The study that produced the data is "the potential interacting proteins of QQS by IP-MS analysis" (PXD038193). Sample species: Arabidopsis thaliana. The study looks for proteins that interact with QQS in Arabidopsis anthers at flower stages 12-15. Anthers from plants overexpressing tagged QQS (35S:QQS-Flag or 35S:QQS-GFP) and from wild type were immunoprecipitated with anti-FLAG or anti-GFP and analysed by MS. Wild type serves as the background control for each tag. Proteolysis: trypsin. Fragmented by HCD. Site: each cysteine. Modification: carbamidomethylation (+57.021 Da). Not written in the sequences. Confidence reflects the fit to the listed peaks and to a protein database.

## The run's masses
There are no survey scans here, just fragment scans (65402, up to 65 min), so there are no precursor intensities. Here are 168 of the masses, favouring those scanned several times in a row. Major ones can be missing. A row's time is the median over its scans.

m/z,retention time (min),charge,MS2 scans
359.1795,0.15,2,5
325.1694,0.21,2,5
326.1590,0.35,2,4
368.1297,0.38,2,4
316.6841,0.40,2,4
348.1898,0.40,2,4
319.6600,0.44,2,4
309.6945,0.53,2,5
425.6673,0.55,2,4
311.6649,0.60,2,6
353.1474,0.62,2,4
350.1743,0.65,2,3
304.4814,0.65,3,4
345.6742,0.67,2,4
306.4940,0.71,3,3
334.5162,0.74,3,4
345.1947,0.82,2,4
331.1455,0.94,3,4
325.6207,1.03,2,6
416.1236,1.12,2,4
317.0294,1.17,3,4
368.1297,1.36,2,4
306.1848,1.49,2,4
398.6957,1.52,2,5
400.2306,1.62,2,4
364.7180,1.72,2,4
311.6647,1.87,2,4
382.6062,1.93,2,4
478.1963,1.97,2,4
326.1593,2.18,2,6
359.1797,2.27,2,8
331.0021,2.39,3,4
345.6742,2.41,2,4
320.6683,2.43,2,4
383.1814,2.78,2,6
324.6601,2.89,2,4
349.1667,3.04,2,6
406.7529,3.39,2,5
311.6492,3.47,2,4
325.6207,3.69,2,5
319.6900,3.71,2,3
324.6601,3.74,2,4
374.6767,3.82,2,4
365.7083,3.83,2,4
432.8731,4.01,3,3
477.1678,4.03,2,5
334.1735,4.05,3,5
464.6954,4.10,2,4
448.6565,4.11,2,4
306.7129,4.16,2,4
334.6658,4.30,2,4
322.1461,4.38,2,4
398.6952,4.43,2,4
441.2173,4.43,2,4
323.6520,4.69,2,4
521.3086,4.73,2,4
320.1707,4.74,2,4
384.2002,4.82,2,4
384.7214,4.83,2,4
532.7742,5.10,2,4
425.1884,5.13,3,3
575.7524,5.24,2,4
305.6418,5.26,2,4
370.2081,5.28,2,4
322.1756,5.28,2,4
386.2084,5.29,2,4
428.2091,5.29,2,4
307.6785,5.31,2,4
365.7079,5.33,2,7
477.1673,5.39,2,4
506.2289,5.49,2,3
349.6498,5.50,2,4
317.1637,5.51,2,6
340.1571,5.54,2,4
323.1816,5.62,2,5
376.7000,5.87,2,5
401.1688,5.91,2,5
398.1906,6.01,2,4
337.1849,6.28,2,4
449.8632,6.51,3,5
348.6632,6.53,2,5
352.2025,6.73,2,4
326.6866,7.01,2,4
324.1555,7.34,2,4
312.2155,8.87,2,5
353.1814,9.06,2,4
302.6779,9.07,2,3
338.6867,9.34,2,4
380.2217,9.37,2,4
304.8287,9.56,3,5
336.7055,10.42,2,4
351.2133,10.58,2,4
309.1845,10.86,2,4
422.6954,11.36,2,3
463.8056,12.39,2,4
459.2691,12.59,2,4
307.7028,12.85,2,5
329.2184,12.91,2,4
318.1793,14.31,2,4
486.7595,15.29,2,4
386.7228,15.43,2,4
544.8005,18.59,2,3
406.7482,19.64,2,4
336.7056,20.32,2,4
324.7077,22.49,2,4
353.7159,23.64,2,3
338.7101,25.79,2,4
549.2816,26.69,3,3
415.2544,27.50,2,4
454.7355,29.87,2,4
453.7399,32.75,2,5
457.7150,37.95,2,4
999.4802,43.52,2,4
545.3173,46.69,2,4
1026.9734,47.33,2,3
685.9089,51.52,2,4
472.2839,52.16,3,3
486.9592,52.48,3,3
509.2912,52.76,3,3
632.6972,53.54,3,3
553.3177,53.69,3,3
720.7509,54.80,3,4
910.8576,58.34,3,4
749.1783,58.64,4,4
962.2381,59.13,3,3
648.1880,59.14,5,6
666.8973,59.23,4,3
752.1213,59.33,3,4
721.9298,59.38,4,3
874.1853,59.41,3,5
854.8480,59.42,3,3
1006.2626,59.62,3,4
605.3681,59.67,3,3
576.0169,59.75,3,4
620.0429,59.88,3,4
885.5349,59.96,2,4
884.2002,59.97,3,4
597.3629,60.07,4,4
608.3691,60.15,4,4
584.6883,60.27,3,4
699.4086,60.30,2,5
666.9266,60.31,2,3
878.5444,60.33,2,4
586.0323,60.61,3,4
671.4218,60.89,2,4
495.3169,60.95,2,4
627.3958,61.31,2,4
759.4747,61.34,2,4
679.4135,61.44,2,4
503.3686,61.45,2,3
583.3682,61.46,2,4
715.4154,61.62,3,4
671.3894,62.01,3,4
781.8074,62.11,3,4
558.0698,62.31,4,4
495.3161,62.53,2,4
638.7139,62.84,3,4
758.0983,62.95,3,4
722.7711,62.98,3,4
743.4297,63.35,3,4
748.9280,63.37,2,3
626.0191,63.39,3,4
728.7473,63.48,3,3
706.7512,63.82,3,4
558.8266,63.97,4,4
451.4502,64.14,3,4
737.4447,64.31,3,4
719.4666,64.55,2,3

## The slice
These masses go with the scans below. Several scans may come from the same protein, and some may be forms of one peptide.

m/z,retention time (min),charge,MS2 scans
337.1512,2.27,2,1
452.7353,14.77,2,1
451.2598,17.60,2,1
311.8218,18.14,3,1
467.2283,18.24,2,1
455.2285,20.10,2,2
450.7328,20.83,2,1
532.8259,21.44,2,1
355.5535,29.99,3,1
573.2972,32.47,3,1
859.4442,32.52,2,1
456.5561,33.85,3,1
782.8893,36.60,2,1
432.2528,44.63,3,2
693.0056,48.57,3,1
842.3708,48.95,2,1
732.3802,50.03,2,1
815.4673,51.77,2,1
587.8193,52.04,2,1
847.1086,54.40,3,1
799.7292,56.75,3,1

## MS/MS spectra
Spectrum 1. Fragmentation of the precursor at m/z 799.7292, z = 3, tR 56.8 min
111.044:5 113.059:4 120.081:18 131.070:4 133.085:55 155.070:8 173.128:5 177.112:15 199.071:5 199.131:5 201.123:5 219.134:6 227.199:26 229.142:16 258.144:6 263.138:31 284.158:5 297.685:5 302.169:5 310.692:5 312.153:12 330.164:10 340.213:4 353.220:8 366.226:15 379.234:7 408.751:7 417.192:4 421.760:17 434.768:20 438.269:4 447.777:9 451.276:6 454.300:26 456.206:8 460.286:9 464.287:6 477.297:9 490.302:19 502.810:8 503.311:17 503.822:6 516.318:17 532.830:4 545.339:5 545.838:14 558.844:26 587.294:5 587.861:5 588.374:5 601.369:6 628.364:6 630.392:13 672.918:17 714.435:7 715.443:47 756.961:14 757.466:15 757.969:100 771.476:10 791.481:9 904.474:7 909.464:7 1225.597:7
Best hit: (+42.01)-SSISGLVEDEISSFFESSPPLK (90%)
Source protein: Phosphopantothenate--cysteine ligase 1 (PPCS1, Q8GXR5)
Fragment ions:
454.300 → y4
628.364 → y6 +SS
904.474 → y8 +FE
1225.597 → y11 +SSF
330.164 → b3 +(+42.01)-SSI
417.192 → b4 +S
199.071 → b2-H2O
312.153 → b3-H2O
456.206 → b5-H2O
302.169 → a3
120.081 → imm(F)

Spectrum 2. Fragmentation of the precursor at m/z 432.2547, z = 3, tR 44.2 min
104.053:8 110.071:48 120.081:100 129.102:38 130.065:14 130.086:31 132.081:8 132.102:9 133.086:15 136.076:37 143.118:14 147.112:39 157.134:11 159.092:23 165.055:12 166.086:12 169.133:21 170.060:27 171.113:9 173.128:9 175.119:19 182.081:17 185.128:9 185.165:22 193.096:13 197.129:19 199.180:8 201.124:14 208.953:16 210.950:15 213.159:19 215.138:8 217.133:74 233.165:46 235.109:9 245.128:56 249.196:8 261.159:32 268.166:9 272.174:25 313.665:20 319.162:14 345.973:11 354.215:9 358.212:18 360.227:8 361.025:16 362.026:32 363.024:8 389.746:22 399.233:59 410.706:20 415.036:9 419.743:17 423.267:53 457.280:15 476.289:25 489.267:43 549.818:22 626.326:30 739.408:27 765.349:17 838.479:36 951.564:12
Best hit: VPFIVLHGIGDK (99%)
Source protein: Palmitoyl-protein thioesterase 1 (At3g60340, Q93Y57)
Fragment ions:
147.112 → y1 +K
319.162 → y3 +GD
489.267 → y5 +GI
626.326 → y6 +H
313.665 → y6(2+)
739.408 → y7 +L
838.479 → y8 +V
419.743 → y8(2+)
951.564 → y9 +I
476.289 → y9(2+)
549.818 → y10(2+) +F
399.233 → y11(3+) +P
197.129 → b2 +VP
457.280 → b4 +FI
129.102 → y1-H2O
130.086 → y1-NH3
169.133 → a2
358.212 → int PFI
360.227 → int FIV
110.071 → imm(H)
120.081 → imm(F)

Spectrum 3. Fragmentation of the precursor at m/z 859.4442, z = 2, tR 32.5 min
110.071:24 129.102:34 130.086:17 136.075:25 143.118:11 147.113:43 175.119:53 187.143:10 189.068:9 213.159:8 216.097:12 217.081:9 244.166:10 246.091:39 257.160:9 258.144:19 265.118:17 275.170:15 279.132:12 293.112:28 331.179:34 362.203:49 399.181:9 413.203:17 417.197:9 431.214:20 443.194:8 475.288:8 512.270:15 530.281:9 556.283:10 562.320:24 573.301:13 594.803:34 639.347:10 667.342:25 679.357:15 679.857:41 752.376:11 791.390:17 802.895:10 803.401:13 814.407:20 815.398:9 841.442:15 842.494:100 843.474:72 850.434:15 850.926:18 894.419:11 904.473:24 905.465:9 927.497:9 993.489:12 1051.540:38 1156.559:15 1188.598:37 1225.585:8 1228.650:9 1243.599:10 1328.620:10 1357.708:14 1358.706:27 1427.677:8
Best hit: ITDTVHFINDSISQK (99%)
Source protein: Adenylosuccinate synthetase, chloroplastic (PURA, Q96529)
Fragment ions:
147.113 → y1 +K
275.170 → y2 +Q
362.203 → y3 +S
475.288 → y4 +I
562.320 → y5 +S
791.390 → y7 +ND
904.473 → y8 +I
1051.540 → y9 +F
1188.598 → y10 +H
594.803 → y10(2+)
752.376 → y13(2+) +DTV
802.895 → y14(2+) +T
431.214 → b4
530.281 → b5 +V
667.342 → b6 +H
814.407 → b7 +F
927.497 → b8 +I
1156.559 → b10 +ND
1243.599 → b11 +S
129.102 → y1-H2O
130.086 → y1-NH3
257.160 → y2-H2O
258.144 → y2-NH3
413.203 → b4-H2O
512.270 → b5-H2O
1225.585 → b11-H2O
187.143 → a2
639.347 → a6
850.434 → parent-H2O(2+)
850.926 → parent-NH3(2+)
216.097 → int SQ
217.081 → int TD
417.197 → int TDTV
110.071 → imm(H)
803.401 → y14(2+) 13C

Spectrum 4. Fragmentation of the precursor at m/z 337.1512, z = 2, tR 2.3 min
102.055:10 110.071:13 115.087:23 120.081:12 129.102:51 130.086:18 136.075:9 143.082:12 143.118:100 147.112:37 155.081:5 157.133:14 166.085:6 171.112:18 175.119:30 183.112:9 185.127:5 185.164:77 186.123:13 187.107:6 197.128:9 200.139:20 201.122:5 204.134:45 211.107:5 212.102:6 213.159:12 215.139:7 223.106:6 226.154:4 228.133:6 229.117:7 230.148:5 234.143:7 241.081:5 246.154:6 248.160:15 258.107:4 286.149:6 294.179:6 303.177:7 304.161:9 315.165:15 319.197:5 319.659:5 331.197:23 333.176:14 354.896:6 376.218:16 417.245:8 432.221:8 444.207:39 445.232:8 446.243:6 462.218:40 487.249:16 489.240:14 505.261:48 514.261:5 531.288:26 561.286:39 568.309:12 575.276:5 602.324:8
Best hit: no reliable match

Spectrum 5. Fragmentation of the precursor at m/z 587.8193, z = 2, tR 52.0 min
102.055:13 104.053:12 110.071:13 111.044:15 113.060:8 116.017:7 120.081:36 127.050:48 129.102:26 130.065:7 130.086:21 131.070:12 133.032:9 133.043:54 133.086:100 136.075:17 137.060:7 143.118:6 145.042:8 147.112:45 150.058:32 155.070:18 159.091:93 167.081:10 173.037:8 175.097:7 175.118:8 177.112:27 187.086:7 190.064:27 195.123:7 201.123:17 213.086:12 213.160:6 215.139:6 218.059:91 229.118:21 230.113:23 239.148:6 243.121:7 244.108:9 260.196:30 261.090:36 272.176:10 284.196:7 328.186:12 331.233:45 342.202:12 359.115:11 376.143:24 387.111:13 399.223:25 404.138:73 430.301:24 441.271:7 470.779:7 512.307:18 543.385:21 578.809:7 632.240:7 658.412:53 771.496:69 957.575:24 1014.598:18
Best hit: CGWLDIVALK (99%)
Source protein: Adenylosuccinate synthetase, chloroplastic (PURA, Q96529)
Fragment ions:
147.112 → y1 +K
260.196 → y2 +L
331.233 → y3 +A
430.301 → y4 +V
543.385 → y5 +I
658.412 → y6 +D
771.496 → y7 +L
957.575 → y8 +W
1014.598 → y9 +G
218.059 → b2 +CG
404.138 → b3 +W
129.102 → y1-H2O
130.086 → y1-NH3
470.779 → y8-NH3(2+)
133.043 → a1
190.064 → a2
376.143 → a3
578.809 → parent-H2O(2+)
201.123 → int LD-CO
213.160 → int IV
229.118 → int LD
244.108 → int GW
284.196 → int IVA
328.186 → int DIV
342.202 → int LDI
399.223 → int DIVA
441.271 → int LDIV
159.091 → imm(W)

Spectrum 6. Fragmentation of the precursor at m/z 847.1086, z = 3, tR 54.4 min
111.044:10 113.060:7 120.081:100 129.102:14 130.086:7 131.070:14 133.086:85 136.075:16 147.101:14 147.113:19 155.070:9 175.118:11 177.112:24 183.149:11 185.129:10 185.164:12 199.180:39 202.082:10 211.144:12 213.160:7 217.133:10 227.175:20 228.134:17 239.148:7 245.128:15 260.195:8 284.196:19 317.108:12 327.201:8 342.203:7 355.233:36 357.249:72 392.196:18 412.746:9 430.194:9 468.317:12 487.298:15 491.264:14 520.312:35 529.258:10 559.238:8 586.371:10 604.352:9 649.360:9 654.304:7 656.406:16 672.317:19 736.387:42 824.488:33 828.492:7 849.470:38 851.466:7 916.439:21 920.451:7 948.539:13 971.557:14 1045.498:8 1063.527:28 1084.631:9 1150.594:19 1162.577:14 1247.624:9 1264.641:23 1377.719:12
Best hit: LLDGSGEPFFVLNSDVISEYPLK (99%)
Source protein: Mannose-1-phosphate guanylyltransferase 1 (CYT1, O22287)
Fragment ions:
147.113 → y1 +K
260.195 → y2 +L
357.249 → y3 +P
520.312 → y4 +Y
649.360 → y5 +E
736.387 → y6 +S
849.470 → y7 +I
948.539 → y8 +V
1150.594 → y10 +SD
1264.641 → y11 +N
1377.719 → y12 +L
227.175 → b2 +LL
342.203 → b3 +D
672.317 → b7
916.439 → b9 +PF
1162.577 → b11 +FV
129.102 → y1-H2O
130.086 → y1-NH3
1247.624 → y11-NH3
654.304 → b7-H2O
1045.498 → b10-H2O
199.180 → a2
183.149 → int PL-CO
185.164 → int VL-CO
202.082 → int NS
211.144 → int PL
213.160 → int VL
217.133 → int PF-CO
228.134 → int LN
245.128 → int PF
317.108 → int NSD
327.201 → int VLN
392.196 → int PFF
430.194 → int LNSD
491.264 → int PFFV
604.352 → int PFFVL
120.081 → imm(F)
136.075 → imm(Y)

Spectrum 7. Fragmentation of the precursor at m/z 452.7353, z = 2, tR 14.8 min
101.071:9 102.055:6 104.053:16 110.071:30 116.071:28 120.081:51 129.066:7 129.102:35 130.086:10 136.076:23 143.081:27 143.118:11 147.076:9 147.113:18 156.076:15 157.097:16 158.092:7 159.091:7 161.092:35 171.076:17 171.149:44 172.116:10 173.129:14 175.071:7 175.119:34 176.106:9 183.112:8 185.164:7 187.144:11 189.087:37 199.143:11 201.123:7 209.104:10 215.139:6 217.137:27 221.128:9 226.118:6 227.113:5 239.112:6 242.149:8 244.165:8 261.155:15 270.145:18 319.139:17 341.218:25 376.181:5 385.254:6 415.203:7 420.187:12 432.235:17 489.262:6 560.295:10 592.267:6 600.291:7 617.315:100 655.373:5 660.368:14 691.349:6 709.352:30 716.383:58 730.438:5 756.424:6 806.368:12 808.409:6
Best hit: STVGQWAR (99%)
Source protein: Mannose-1-phosphate guanylyltransferase 1 (CYT1, O22287) (or a close relative)
Fragment ions:
175.119 → y1 +R
432.235 → y3 +WA
560.295 → y4 +Q
617.315 → y5 +G
716.383 → y6 +V
189.087 → b2 +ST
158.092 → y1-NH3
600.291 → y5-NH3
171.076 → b2-H2O
270.145 → b3-H2O
161.092 → a2
101.071 → imm(Q)
159.091 → imm(W)

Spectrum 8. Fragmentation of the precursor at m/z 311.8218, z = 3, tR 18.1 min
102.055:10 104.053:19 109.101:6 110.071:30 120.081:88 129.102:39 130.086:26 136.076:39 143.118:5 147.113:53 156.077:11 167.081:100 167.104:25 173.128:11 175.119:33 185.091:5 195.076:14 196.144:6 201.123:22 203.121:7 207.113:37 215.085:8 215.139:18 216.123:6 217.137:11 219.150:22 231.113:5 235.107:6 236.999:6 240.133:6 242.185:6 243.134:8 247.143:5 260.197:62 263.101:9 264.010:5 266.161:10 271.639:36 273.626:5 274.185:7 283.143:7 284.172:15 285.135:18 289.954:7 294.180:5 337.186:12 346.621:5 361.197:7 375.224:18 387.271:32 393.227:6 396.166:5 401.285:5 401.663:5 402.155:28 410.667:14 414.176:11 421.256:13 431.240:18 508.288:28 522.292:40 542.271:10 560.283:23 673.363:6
Best hit: EMLEFHK (85%); or EMIEFHK (10%)
These differ only by I and L, which have the same mass.
Source protein: Mannose-1-phosphate guanylyltransferase 1 (CYT1, O22287) (or a close relative)
Fragment ions, assuming the first:
147.113 → y1 +K
284.172 → y2 +H
431.240 → y3 +F
216.123 → y3(2+)
560.283 → y4 +E
673.363 → y5 +L
337.186 → y5(2+)
129.102 → y1-H2O
130.086 → y1-NH3
266.161 → y2-H2O
542.271 → y4-H2O
271.639 → y4-H2O(2+)
102.055 → a1
396.166 → int EFH-H2O
414.176 → int EFH
104.053 → imm(M)
110.071 → imm(H)
120.081 → imm(F)

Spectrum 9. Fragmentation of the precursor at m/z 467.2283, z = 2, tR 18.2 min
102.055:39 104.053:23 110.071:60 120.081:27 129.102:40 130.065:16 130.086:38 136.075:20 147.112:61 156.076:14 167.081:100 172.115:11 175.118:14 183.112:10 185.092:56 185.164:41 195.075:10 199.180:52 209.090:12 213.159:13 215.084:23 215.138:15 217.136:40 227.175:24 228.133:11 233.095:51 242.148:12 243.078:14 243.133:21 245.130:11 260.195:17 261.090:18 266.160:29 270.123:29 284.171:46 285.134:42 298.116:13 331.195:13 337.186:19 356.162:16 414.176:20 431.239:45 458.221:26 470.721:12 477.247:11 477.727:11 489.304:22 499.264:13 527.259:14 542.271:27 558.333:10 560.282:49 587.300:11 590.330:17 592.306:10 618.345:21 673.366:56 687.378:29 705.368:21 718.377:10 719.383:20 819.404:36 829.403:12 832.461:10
Same neutral mass as scan 8, in a different charge state and at about the same time. The peaks in common include scan 8's y1, y2, y3, y4, y5 and y5(2+).
Best hit: EMLEFHK (85%); or EMIEFHK (10%)
These differ only by I and L, which have the same mass.
Source protein: Mannose-1-phosphate guanylyltransferase 1 (CYT1, O22287) (or a close relative)
Fragment ions, assuming the first:
147.112 → y1 +K
284.171 → y2 +H
431.239 → y3 +F
560.282 → y4 +E
673.366 → y5 +L
337.186 → y5(2+)
261.090 → b2 +EM
129.102 → y1-H2O
130.086 → y1-NH3
266.160 → y2-H2O
542.271 → y4-H2O
243.078 → b2-H2O
356.162 → b3-H2O
102.055 → a1
233.095 → a2
458.221 → parent-H2O(2+)
414.176 → int EFH
527.259 → int LEFH
104.053 → imm(M)
110.071 → imm(H)
120.081 → imm(F)

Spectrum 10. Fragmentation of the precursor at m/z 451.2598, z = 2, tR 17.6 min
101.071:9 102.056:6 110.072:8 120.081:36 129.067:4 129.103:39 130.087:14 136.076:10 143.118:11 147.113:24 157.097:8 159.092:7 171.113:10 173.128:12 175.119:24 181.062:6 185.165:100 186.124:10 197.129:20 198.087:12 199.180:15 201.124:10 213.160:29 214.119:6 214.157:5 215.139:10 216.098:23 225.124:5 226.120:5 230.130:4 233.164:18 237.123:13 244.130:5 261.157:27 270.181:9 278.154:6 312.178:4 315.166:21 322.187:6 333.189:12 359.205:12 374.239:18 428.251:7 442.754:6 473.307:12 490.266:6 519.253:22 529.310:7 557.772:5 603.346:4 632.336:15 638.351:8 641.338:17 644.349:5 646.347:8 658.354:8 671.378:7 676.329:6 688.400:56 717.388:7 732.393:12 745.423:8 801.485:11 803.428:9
Best hit: GVLLADGTR (98%)
Source protein: Pyridine nucleotide-disulfide oxidoreductase domain-containing protein 2 (AT9943_LOCUS21735, A0A7G2FJC2)
Fragment ions:
175.119 → y1 +R
333.189 → y3 +GT
519.253 → y5 +AD
632.336 → y6 +L
745.423 → y7 +L
157.097 → b2 +GV
270.181 → b3 +L
216.098 → y4-NH3(2+)
129.103 → a2

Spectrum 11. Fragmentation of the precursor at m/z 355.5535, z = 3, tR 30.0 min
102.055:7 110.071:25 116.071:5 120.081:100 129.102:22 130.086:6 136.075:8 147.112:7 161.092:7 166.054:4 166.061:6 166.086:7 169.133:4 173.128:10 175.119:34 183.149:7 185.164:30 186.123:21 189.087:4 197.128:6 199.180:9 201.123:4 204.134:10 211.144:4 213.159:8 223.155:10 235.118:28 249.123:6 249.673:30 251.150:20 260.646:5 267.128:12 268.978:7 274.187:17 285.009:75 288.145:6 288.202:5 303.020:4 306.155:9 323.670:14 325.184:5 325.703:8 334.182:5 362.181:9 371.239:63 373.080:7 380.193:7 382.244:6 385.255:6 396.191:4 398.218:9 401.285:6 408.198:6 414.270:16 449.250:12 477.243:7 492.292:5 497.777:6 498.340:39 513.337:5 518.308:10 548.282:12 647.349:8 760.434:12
Best hit: TSILHVPLGK (90%)
Source protein: Large ribosomal subunit protein uL1c (AN1_LOCUS10774, A0A654F199)
Fragment ions:
147.112 → y1 +K
204.134 → y2 +G
414.270 → y4 +PL
513.337 → y5 +V
325.703 → y6(2+) +H
382.244 → y7(2+) +L
189.087 → b2 +TS
129.102 → y1-H2O
130.086 → y1-NH3
186.123 → y2-H2O
161.092 → a2
110.071 → imm(H)
Probable co-eluting peptide: APHIEFPVR (3+), giving y1 175.119, y2 274.187, b3 306.155, y3 371.239, y4 518.308, b5 548.282, y5 647.349, y6 760.434

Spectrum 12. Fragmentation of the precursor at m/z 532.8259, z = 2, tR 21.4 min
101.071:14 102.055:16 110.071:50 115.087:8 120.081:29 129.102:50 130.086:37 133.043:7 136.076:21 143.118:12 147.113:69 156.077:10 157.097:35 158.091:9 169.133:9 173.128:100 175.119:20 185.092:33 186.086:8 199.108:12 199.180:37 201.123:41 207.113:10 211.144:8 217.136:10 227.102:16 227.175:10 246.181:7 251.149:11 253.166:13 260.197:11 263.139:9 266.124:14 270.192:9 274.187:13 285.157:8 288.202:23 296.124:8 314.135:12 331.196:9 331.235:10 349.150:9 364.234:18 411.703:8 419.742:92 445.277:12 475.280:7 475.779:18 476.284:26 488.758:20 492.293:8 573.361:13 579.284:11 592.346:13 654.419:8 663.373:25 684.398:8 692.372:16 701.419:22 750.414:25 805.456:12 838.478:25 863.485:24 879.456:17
Best hit: ILHQIEALK (99%)
Source protein: Mannose-1-phosphate guanylyltransferase 1 (CYT1, O22287) (or a close relative)
Fragment ions:
147.113 → y1 +K
260.197 → y2 +L
331.235 → y3 +A
573.361 → y5 +IE
701.419 → y6 +Q
838.478 → y7 +H
419.742 → y7(2+)
476.284 → y8(2+) +L
227.175 → b2 +IL
364.234 → b3 +H
492.293 → b4 +Q
805.456 → b7 +IEA
129.102 → y1-H2O
130.086 → y1-NH3
684.398 → y6-NH3
199.180 → a2
101.071 → imm(Q)
102.055 → imm(E)
110.071 → imm(H)

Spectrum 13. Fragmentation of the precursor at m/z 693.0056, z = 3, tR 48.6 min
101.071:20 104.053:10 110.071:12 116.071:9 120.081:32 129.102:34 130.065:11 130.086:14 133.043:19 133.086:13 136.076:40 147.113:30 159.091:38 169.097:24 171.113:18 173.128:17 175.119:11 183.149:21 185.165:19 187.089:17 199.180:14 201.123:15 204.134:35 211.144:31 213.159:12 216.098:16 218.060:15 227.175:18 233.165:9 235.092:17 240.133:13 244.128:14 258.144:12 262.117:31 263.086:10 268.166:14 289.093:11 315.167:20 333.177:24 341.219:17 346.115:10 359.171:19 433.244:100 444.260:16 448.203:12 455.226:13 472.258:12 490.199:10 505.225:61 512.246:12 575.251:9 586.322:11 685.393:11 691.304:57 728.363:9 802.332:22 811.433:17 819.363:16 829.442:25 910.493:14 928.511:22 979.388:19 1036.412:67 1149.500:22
Best hit: IGSLSQVSGVLGCQWGDEGK (99%)
Source protein: Adenylosuccinate synthetase, chloroplastic (PURA, Q96529)
Fragment ions:
147.113 → y1 +K
204.134 → y2 +G
333.177 → y3 +E
448.203 → y4 +D
505.225 → y5 +G
691.304 → y6 +W
819.363 → y7 +Q
979.388 → y8 +C
490.199 → y8(2+)
1036.412 → y9 +G
1149.500 → y10 +L
575.251 → y10(2+)
171.113 → b2 +IG
258.144 → b3 +S
586.322 → b6 +LSQ
685.393 → b7 +V
829.442 → b9 +SG
928.511 → b10 +V
129.102 → y1-H2O
130.086 → y1-NH3
315.167 → y3-H2O
802.332 → y7-NH3
240.133 → b3-H2O
811.433 → b9-H2O
910.493 → b10-H2O
173.128 → int SL-CO
185.165 → int VL-CO
201.123 → int SL
213.159 → int VL
216.098 → int SQ
218.060 → int GC
244.128 → int VSG
346.115 → int GCQ
101.071 → imm(Q)
133.043 → imm(C(cam))
159.091 → imm(W)

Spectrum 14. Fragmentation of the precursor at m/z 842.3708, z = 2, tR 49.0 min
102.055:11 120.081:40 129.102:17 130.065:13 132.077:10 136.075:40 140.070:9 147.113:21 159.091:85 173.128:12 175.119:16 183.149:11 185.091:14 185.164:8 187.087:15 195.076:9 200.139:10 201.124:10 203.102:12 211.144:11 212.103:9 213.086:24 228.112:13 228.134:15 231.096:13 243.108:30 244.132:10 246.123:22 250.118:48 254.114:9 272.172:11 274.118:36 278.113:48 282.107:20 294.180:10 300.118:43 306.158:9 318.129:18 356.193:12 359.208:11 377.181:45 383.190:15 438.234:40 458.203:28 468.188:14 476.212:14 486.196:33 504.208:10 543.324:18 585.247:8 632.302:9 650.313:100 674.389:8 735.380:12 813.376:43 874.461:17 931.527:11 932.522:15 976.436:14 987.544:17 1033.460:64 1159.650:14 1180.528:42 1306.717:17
Best hit: ETSWFGYYPDGSFK (99%)
Source protein: Palmitoyl-protein thioesterase 1 (At3g60340, Q93Y57)
Fragment ions:
147.113 → y1 +K
294.180 → y2 +F
438.234 → y4 +GS
650.313 → y6 +PD
813.376 → y7 +Y
976.436 → y8 +Y
1033.460 → y9 +G
1180.528 → y10 +F
231.096 → b2 +ET
318.129 → b3 +S
504.208 → b4 +W
129.102 → y1-H2O
632.302 → y6-H2O
213.086 → b2-H2O
300.118 → b3-H2O
486.196 → b4-H2O
102.055 → a1
203.102 → a2
476.212 → a4
246.123 → int SW-CO
274.118 → int SW
120.081 → imm(F)
136.075 → imm(Y)
159.091 → imm(W)

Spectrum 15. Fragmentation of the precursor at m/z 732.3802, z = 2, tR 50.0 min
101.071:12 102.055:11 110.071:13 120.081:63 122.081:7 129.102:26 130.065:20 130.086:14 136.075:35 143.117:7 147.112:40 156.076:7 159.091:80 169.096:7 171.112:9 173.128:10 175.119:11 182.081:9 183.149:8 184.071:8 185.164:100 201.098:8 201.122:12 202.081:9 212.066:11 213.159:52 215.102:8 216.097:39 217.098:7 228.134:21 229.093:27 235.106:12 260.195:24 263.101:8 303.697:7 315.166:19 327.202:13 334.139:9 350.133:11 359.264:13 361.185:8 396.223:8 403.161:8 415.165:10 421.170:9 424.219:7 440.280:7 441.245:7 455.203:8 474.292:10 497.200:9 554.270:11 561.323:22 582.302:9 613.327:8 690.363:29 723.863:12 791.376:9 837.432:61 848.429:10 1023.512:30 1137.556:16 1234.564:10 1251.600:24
Best hit: VLNNWFESDVLK (99%)
Source protein: Pyridine nucleotide-disulfide oxidoreductase domain-containing protein 2 (AT9943_LOCUS21735, A0A7G2FJC2)
Fragment ions:
147.112 → y1 +K
260.195 → y2 +L
359.264 → y3 +V
474.292 → y4 +D
561.323 → y5 +S
690.363 → y6 +E
837.432 → y7 +F
1023.512 → y8 +W
1137.556 → y9 +N
1251.600 → y10 +N
213.159 → b2 +VL
327.202 → b3 +N
441.245 → b4 +N
129.102 → y1-H2O
130.086 → y1-NH3
1234.564 → y10-NH3
424.219 → b4-NH3
185.164 → a2
723.863 → parent-NH3(2+)
201.098 → int NN-CO
215.102 → int DV
228.134 → int LN
229.093 → int NN
102.055 → imm(E)
120.081 → imm(F)
159.091 → imm(W)

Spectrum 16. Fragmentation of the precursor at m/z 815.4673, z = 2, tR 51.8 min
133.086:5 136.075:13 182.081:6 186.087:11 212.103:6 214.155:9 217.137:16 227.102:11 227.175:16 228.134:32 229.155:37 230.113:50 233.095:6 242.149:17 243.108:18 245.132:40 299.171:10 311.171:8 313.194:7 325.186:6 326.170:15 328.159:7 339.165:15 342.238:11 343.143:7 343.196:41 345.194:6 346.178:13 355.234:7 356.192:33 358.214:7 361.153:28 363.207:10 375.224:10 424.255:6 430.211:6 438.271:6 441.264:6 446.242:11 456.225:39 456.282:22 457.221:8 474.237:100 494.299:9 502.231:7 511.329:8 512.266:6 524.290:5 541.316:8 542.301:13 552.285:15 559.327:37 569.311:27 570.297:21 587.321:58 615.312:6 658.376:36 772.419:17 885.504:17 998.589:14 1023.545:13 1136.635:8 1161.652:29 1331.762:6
Best hit: INAGIYLLNPSVLDK (99%)
Source protein: Mannose-1-phosphate guanylyltransferase 1 (CYT1, O22287)
Fragment ions:
375.224 → y3 +LDK
658.376 → y6 +PSV
772.419 → y7 +N
885.504 → y8 +L
998.589 → y9 +L
1161.652 → y10 +Y
1331.762 → y12 +GI
228.134 → b2 +IN
299.171 → b3 +A
356.192 → b4 +G
456.282 → y4-H2O
339.165 → b4-NH3
615.312 → b6-NH3
242.149 → int AGI
243.108 → int NAG
325.186 → int LNP
438.271 → int LLNP
136.075 → imm(Y)

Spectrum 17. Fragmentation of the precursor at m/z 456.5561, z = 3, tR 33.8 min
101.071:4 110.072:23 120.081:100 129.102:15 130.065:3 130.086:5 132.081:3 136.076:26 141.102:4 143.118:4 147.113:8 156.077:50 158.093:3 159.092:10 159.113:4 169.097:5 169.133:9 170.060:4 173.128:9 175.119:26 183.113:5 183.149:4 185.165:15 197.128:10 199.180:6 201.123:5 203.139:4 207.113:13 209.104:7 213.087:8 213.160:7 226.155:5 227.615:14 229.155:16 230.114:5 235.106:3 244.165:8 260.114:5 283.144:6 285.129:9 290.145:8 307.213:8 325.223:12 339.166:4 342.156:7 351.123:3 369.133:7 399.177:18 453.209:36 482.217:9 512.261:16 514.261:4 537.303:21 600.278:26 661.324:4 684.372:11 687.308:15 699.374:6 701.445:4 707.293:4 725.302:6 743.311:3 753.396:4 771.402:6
Best hit: HACISSSIIGWH (99%)
Source protein: Mannose-1-phosphate guanylyltransferase 1 (CYT1, O22287)
Fragment ions:
156.077 → y1 +H
342.156 → y2 +W
399.177 → y3 +G
512.261 → y4 +I
209.104 → b2 +HA
369.133 → b3 +C
482.217 → b4 +I
285.129 → b5(2+) +S
743.311 → b7 +SS
351.123 → b3-H2O
725.302 → b7-H2O
110.072 → imm(H)
159.092 → imm(W)

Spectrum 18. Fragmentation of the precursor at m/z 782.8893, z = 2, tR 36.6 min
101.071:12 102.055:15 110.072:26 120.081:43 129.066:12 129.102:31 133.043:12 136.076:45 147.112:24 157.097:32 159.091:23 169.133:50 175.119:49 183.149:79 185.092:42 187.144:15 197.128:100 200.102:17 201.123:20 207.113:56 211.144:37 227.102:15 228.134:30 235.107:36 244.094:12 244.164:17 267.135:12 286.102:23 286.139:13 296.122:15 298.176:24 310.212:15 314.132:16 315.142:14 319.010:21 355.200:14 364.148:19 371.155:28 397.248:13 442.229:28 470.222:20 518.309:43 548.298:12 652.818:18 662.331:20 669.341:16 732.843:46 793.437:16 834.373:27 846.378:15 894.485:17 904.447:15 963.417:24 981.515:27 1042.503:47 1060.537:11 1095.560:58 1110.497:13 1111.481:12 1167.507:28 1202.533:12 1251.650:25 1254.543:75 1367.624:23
Best hit: SPEGVNSTFQPVFR (99%)
Source protein: Probable protein phosphatase 2C 47 (At3g51470, Q9SD02)
Fragment ions:
175.119 → y1 +R
518.309 → y4 +PVF
793.437 → y6 +FQ
894.485 → y7 +T
981.515 → y8 +S
1095.560 → y9 +N
1251.650 → y11 +GV
185.092 → b2 +SP
314.132 → b3 +E
371.155 → b4 +G
470.222 → b5 +V
296.122 → b3-H2O
157.097 → a2
286.139 → a3
442.229 → a5
101.071 → imm(Q)
102.055 → imm(E)
120.081 → imm(F)
Probable co-eluting peptide: SFECPVCTQYFK (2+), giving y1 147.112, b2 235.107, b3 364.148, y6 846.378, y8 1042.503, y9 1202.533

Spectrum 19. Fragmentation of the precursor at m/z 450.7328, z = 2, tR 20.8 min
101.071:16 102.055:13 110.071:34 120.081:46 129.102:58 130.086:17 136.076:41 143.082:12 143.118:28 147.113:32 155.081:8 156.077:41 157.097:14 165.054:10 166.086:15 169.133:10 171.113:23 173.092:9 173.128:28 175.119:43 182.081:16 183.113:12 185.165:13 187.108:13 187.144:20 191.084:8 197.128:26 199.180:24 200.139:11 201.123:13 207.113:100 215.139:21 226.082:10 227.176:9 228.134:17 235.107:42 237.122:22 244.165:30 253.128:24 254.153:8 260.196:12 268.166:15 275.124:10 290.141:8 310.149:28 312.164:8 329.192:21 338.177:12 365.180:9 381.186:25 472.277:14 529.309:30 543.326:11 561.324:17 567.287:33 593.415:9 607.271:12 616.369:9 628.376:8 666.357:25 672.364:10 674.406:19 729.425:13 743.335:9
Best hit: SFVSVAGPH (99%)
Source protein: Palmitoyl-protein thioesterase 1 (At3g60340, Q93Y57)
Fragment ions:
156.077 → y1 +H
253.128 → y2 +P
310.149 → y3 +G
381.186 → y4 +A
567.287 → y6 +SV
666.357 → y7 +V
235.107 → b2 +SF
207.113 → a2
228.134 → int VAG
110.071 → imm(H)
120.081 → imm(F)

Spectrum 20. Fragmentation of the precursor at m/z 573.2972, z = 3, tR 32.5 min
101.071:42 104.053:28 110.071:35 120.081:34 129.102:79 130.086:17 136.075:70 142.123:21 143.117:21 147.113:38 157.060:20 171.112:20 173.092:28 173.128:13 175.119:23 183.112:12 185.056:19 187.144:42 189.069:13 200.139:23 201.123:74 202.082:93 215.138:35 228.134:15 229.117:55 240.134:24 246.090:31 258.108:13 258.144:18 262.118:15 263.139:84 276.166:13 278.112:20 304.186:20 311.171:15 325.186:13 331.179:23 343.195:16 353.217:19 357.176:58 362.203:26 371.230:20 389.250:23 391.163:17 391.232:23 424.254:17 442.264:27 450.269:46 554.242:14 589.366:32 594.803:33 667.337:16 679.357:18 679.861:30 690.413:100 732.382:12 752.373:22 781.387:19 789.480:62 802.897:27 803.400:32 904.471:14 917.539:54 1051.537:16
The same neutral mass as scan 3, in a different charge state and at about the same time. The peaks in common include scan 3's b6, y1, y3, y8, y9, y10(2+), y13(2+) and y14(2+).
Best hit: ITDTVHFINDSISQK (99%)
Source protein: Adenylosuccinate synthetase, chloroplastic (PURA, Q96529)
Fragment ions:
147.113 → y1 +K
362.203 → y3 +SQ
904.471 → y8
1051.537 → y9 +F
594.803 → y10(2+) +H
752.373 → y13(2+) +DTV
802.897 → y14(2+) +T
215.138 → b2 +IT
667.337 → b6
129.102 → y1-H2O
130.086 → y1-NH3
258.144 → y2-NH3
173.092 → y3-NH3(2+)
187.144 → a2
101.071 → imm(Q)
110.071 → imm(H)
120.081 → imm(F)
803.400 → y14(2+) 13C

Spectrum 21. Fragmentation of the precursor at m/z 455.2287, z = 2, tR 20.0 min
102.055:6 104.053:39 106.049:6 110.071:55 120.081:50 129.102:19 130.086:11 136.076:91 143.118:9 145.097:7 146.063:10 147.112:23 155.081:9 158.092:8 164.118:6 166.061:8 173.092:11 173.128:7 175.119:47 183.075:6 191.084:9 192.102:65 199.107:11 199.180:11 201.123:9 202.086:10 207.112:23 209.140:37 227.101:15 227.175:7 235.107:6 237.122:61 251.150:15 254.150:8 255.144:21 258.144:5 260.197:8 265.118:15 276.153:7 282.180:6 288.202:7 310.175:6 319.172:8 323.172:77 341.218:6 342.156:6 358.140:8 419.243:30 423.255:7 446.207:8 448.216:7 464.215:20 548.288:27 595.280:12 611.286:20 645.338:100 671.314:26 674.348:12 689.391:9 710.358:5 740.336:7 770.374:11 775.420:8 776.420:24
Best hit: YTPEMLR (98%)
Source protein: Adenylosuccinate synthetase, chloroplastic (PURA, Q96529)
Fragment ions:
175.119 → y1 +R
288.202 → y2 +L
419.243 → y3 +M
548.288 → y4 +E
645.338 → y5 +P
323.172 → y5(2+)
265.118 → b2 +YT
158.092 → y1-NH3
237.122 → a2
199.107 → int TP
227.101 → int PE
358.140 → int PEM
102.055 → imm(E)
104.053 → imm(M)
136.076 → imm(Y)

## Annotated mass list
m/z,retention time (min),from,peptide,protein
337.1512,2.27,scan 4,unknown,-
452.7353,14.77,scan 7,STVGQWAR,CYT1 (or a close relative)
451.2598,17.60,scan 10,GVLLADGTR,Pyridine nucleotide-disulfide oxidoreductase domain-containing protein 2 (A0A7G2FJC2)
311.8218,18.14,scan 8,EMLEFHK,CYT1 (or a close relative)
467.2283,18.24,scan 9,EMLEFHK,CYT1 (or a close relative)
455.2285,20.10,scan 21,YTPEMLR,PURA
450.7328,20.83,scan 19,SFVSVAGPH,Palmitoyl-protein thioesterase 1 (Q93Y57)
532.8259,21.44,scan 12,ILHQIEALK,CYT1 (or a close relative)
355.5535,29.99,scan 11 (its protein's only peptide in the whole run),TSILHVPLGK,Large ribosomal subunit protein uL1c (A0A654F199) (rests on one peptide)
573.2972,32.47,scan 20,ITDTVHFINDSISQK,PURA
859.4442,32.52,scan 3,ITDTVHFINDSISQK,PURA
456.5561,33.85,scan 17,HACISSSIIGWH,CYT1
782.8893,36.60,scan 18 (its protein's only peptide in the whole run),SPEGVNSTFQPVFR,At3g51470 (rests on one peptide)
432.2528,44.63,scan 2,VPFIVLHGIGDK,Palmitoyl-protein thioesterase 1 (Q93Y57)
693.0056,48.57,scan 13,IGSLSQVSGVLGCQWGDEGK,PURA
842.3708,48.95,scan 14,ETSWFGYYPDGSFK,Palmitoyl-protein thioesterase 1 (Q93Y57)
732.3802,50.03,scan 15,VLNNWFESDVLK,Pyridine nucleotide-disulfide oxidoreductase domain-containing protein 2 (A0A7G2FJC2)
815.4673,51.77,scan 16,INAGIYLLNPSVLDK,CYT1
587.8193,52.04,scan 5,CGWLDIVALK,PURA
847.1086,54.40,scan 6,LLDGSGEPFFVLNSDVISEYPLK,CYT1
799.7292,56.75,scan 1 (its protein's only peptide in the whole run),(+42.01)-SSISGLVEDEISSFFESSPPLK,PPCS1 (rests on one peptide)

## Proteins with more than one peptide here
- Scans 2, 14 and 19: 3 peptides of Palmitoyl-protein thioesterase 1 (At3g60340, Q93Y57). These scans cover residues 23-34, 120-128 and 224-237 of its 338 residues.
- Scans 3, 5, 13, 20 and 21: 4 peptides of Adenylosuccinate synthetase, chloroplastic (PURA, Q96529). These scans cover residues 62-81, 243-249, 266-280 and 372-381 of its 490 residues.
- Scans 6, 7, 8, 9, 12, 16 and 17: 6 peptides of Mannose-1-phosphate guanylyltransferase 1 (CYT1, O22287). These scans cover residues 34-42, 97-126, 172-186 and 301-320 of its 361 residues. 3 of the peptides could also come from a close relative.
- Scans 10 and 15: 2 peptides of Pyridine nucleotide-disulfide oxidoreductase domain-containing protein 2 (AT9943_LOCUS21735, A0A7G2FJC2). These scans cover residues 483-494 and 577-585 of its 974 residues.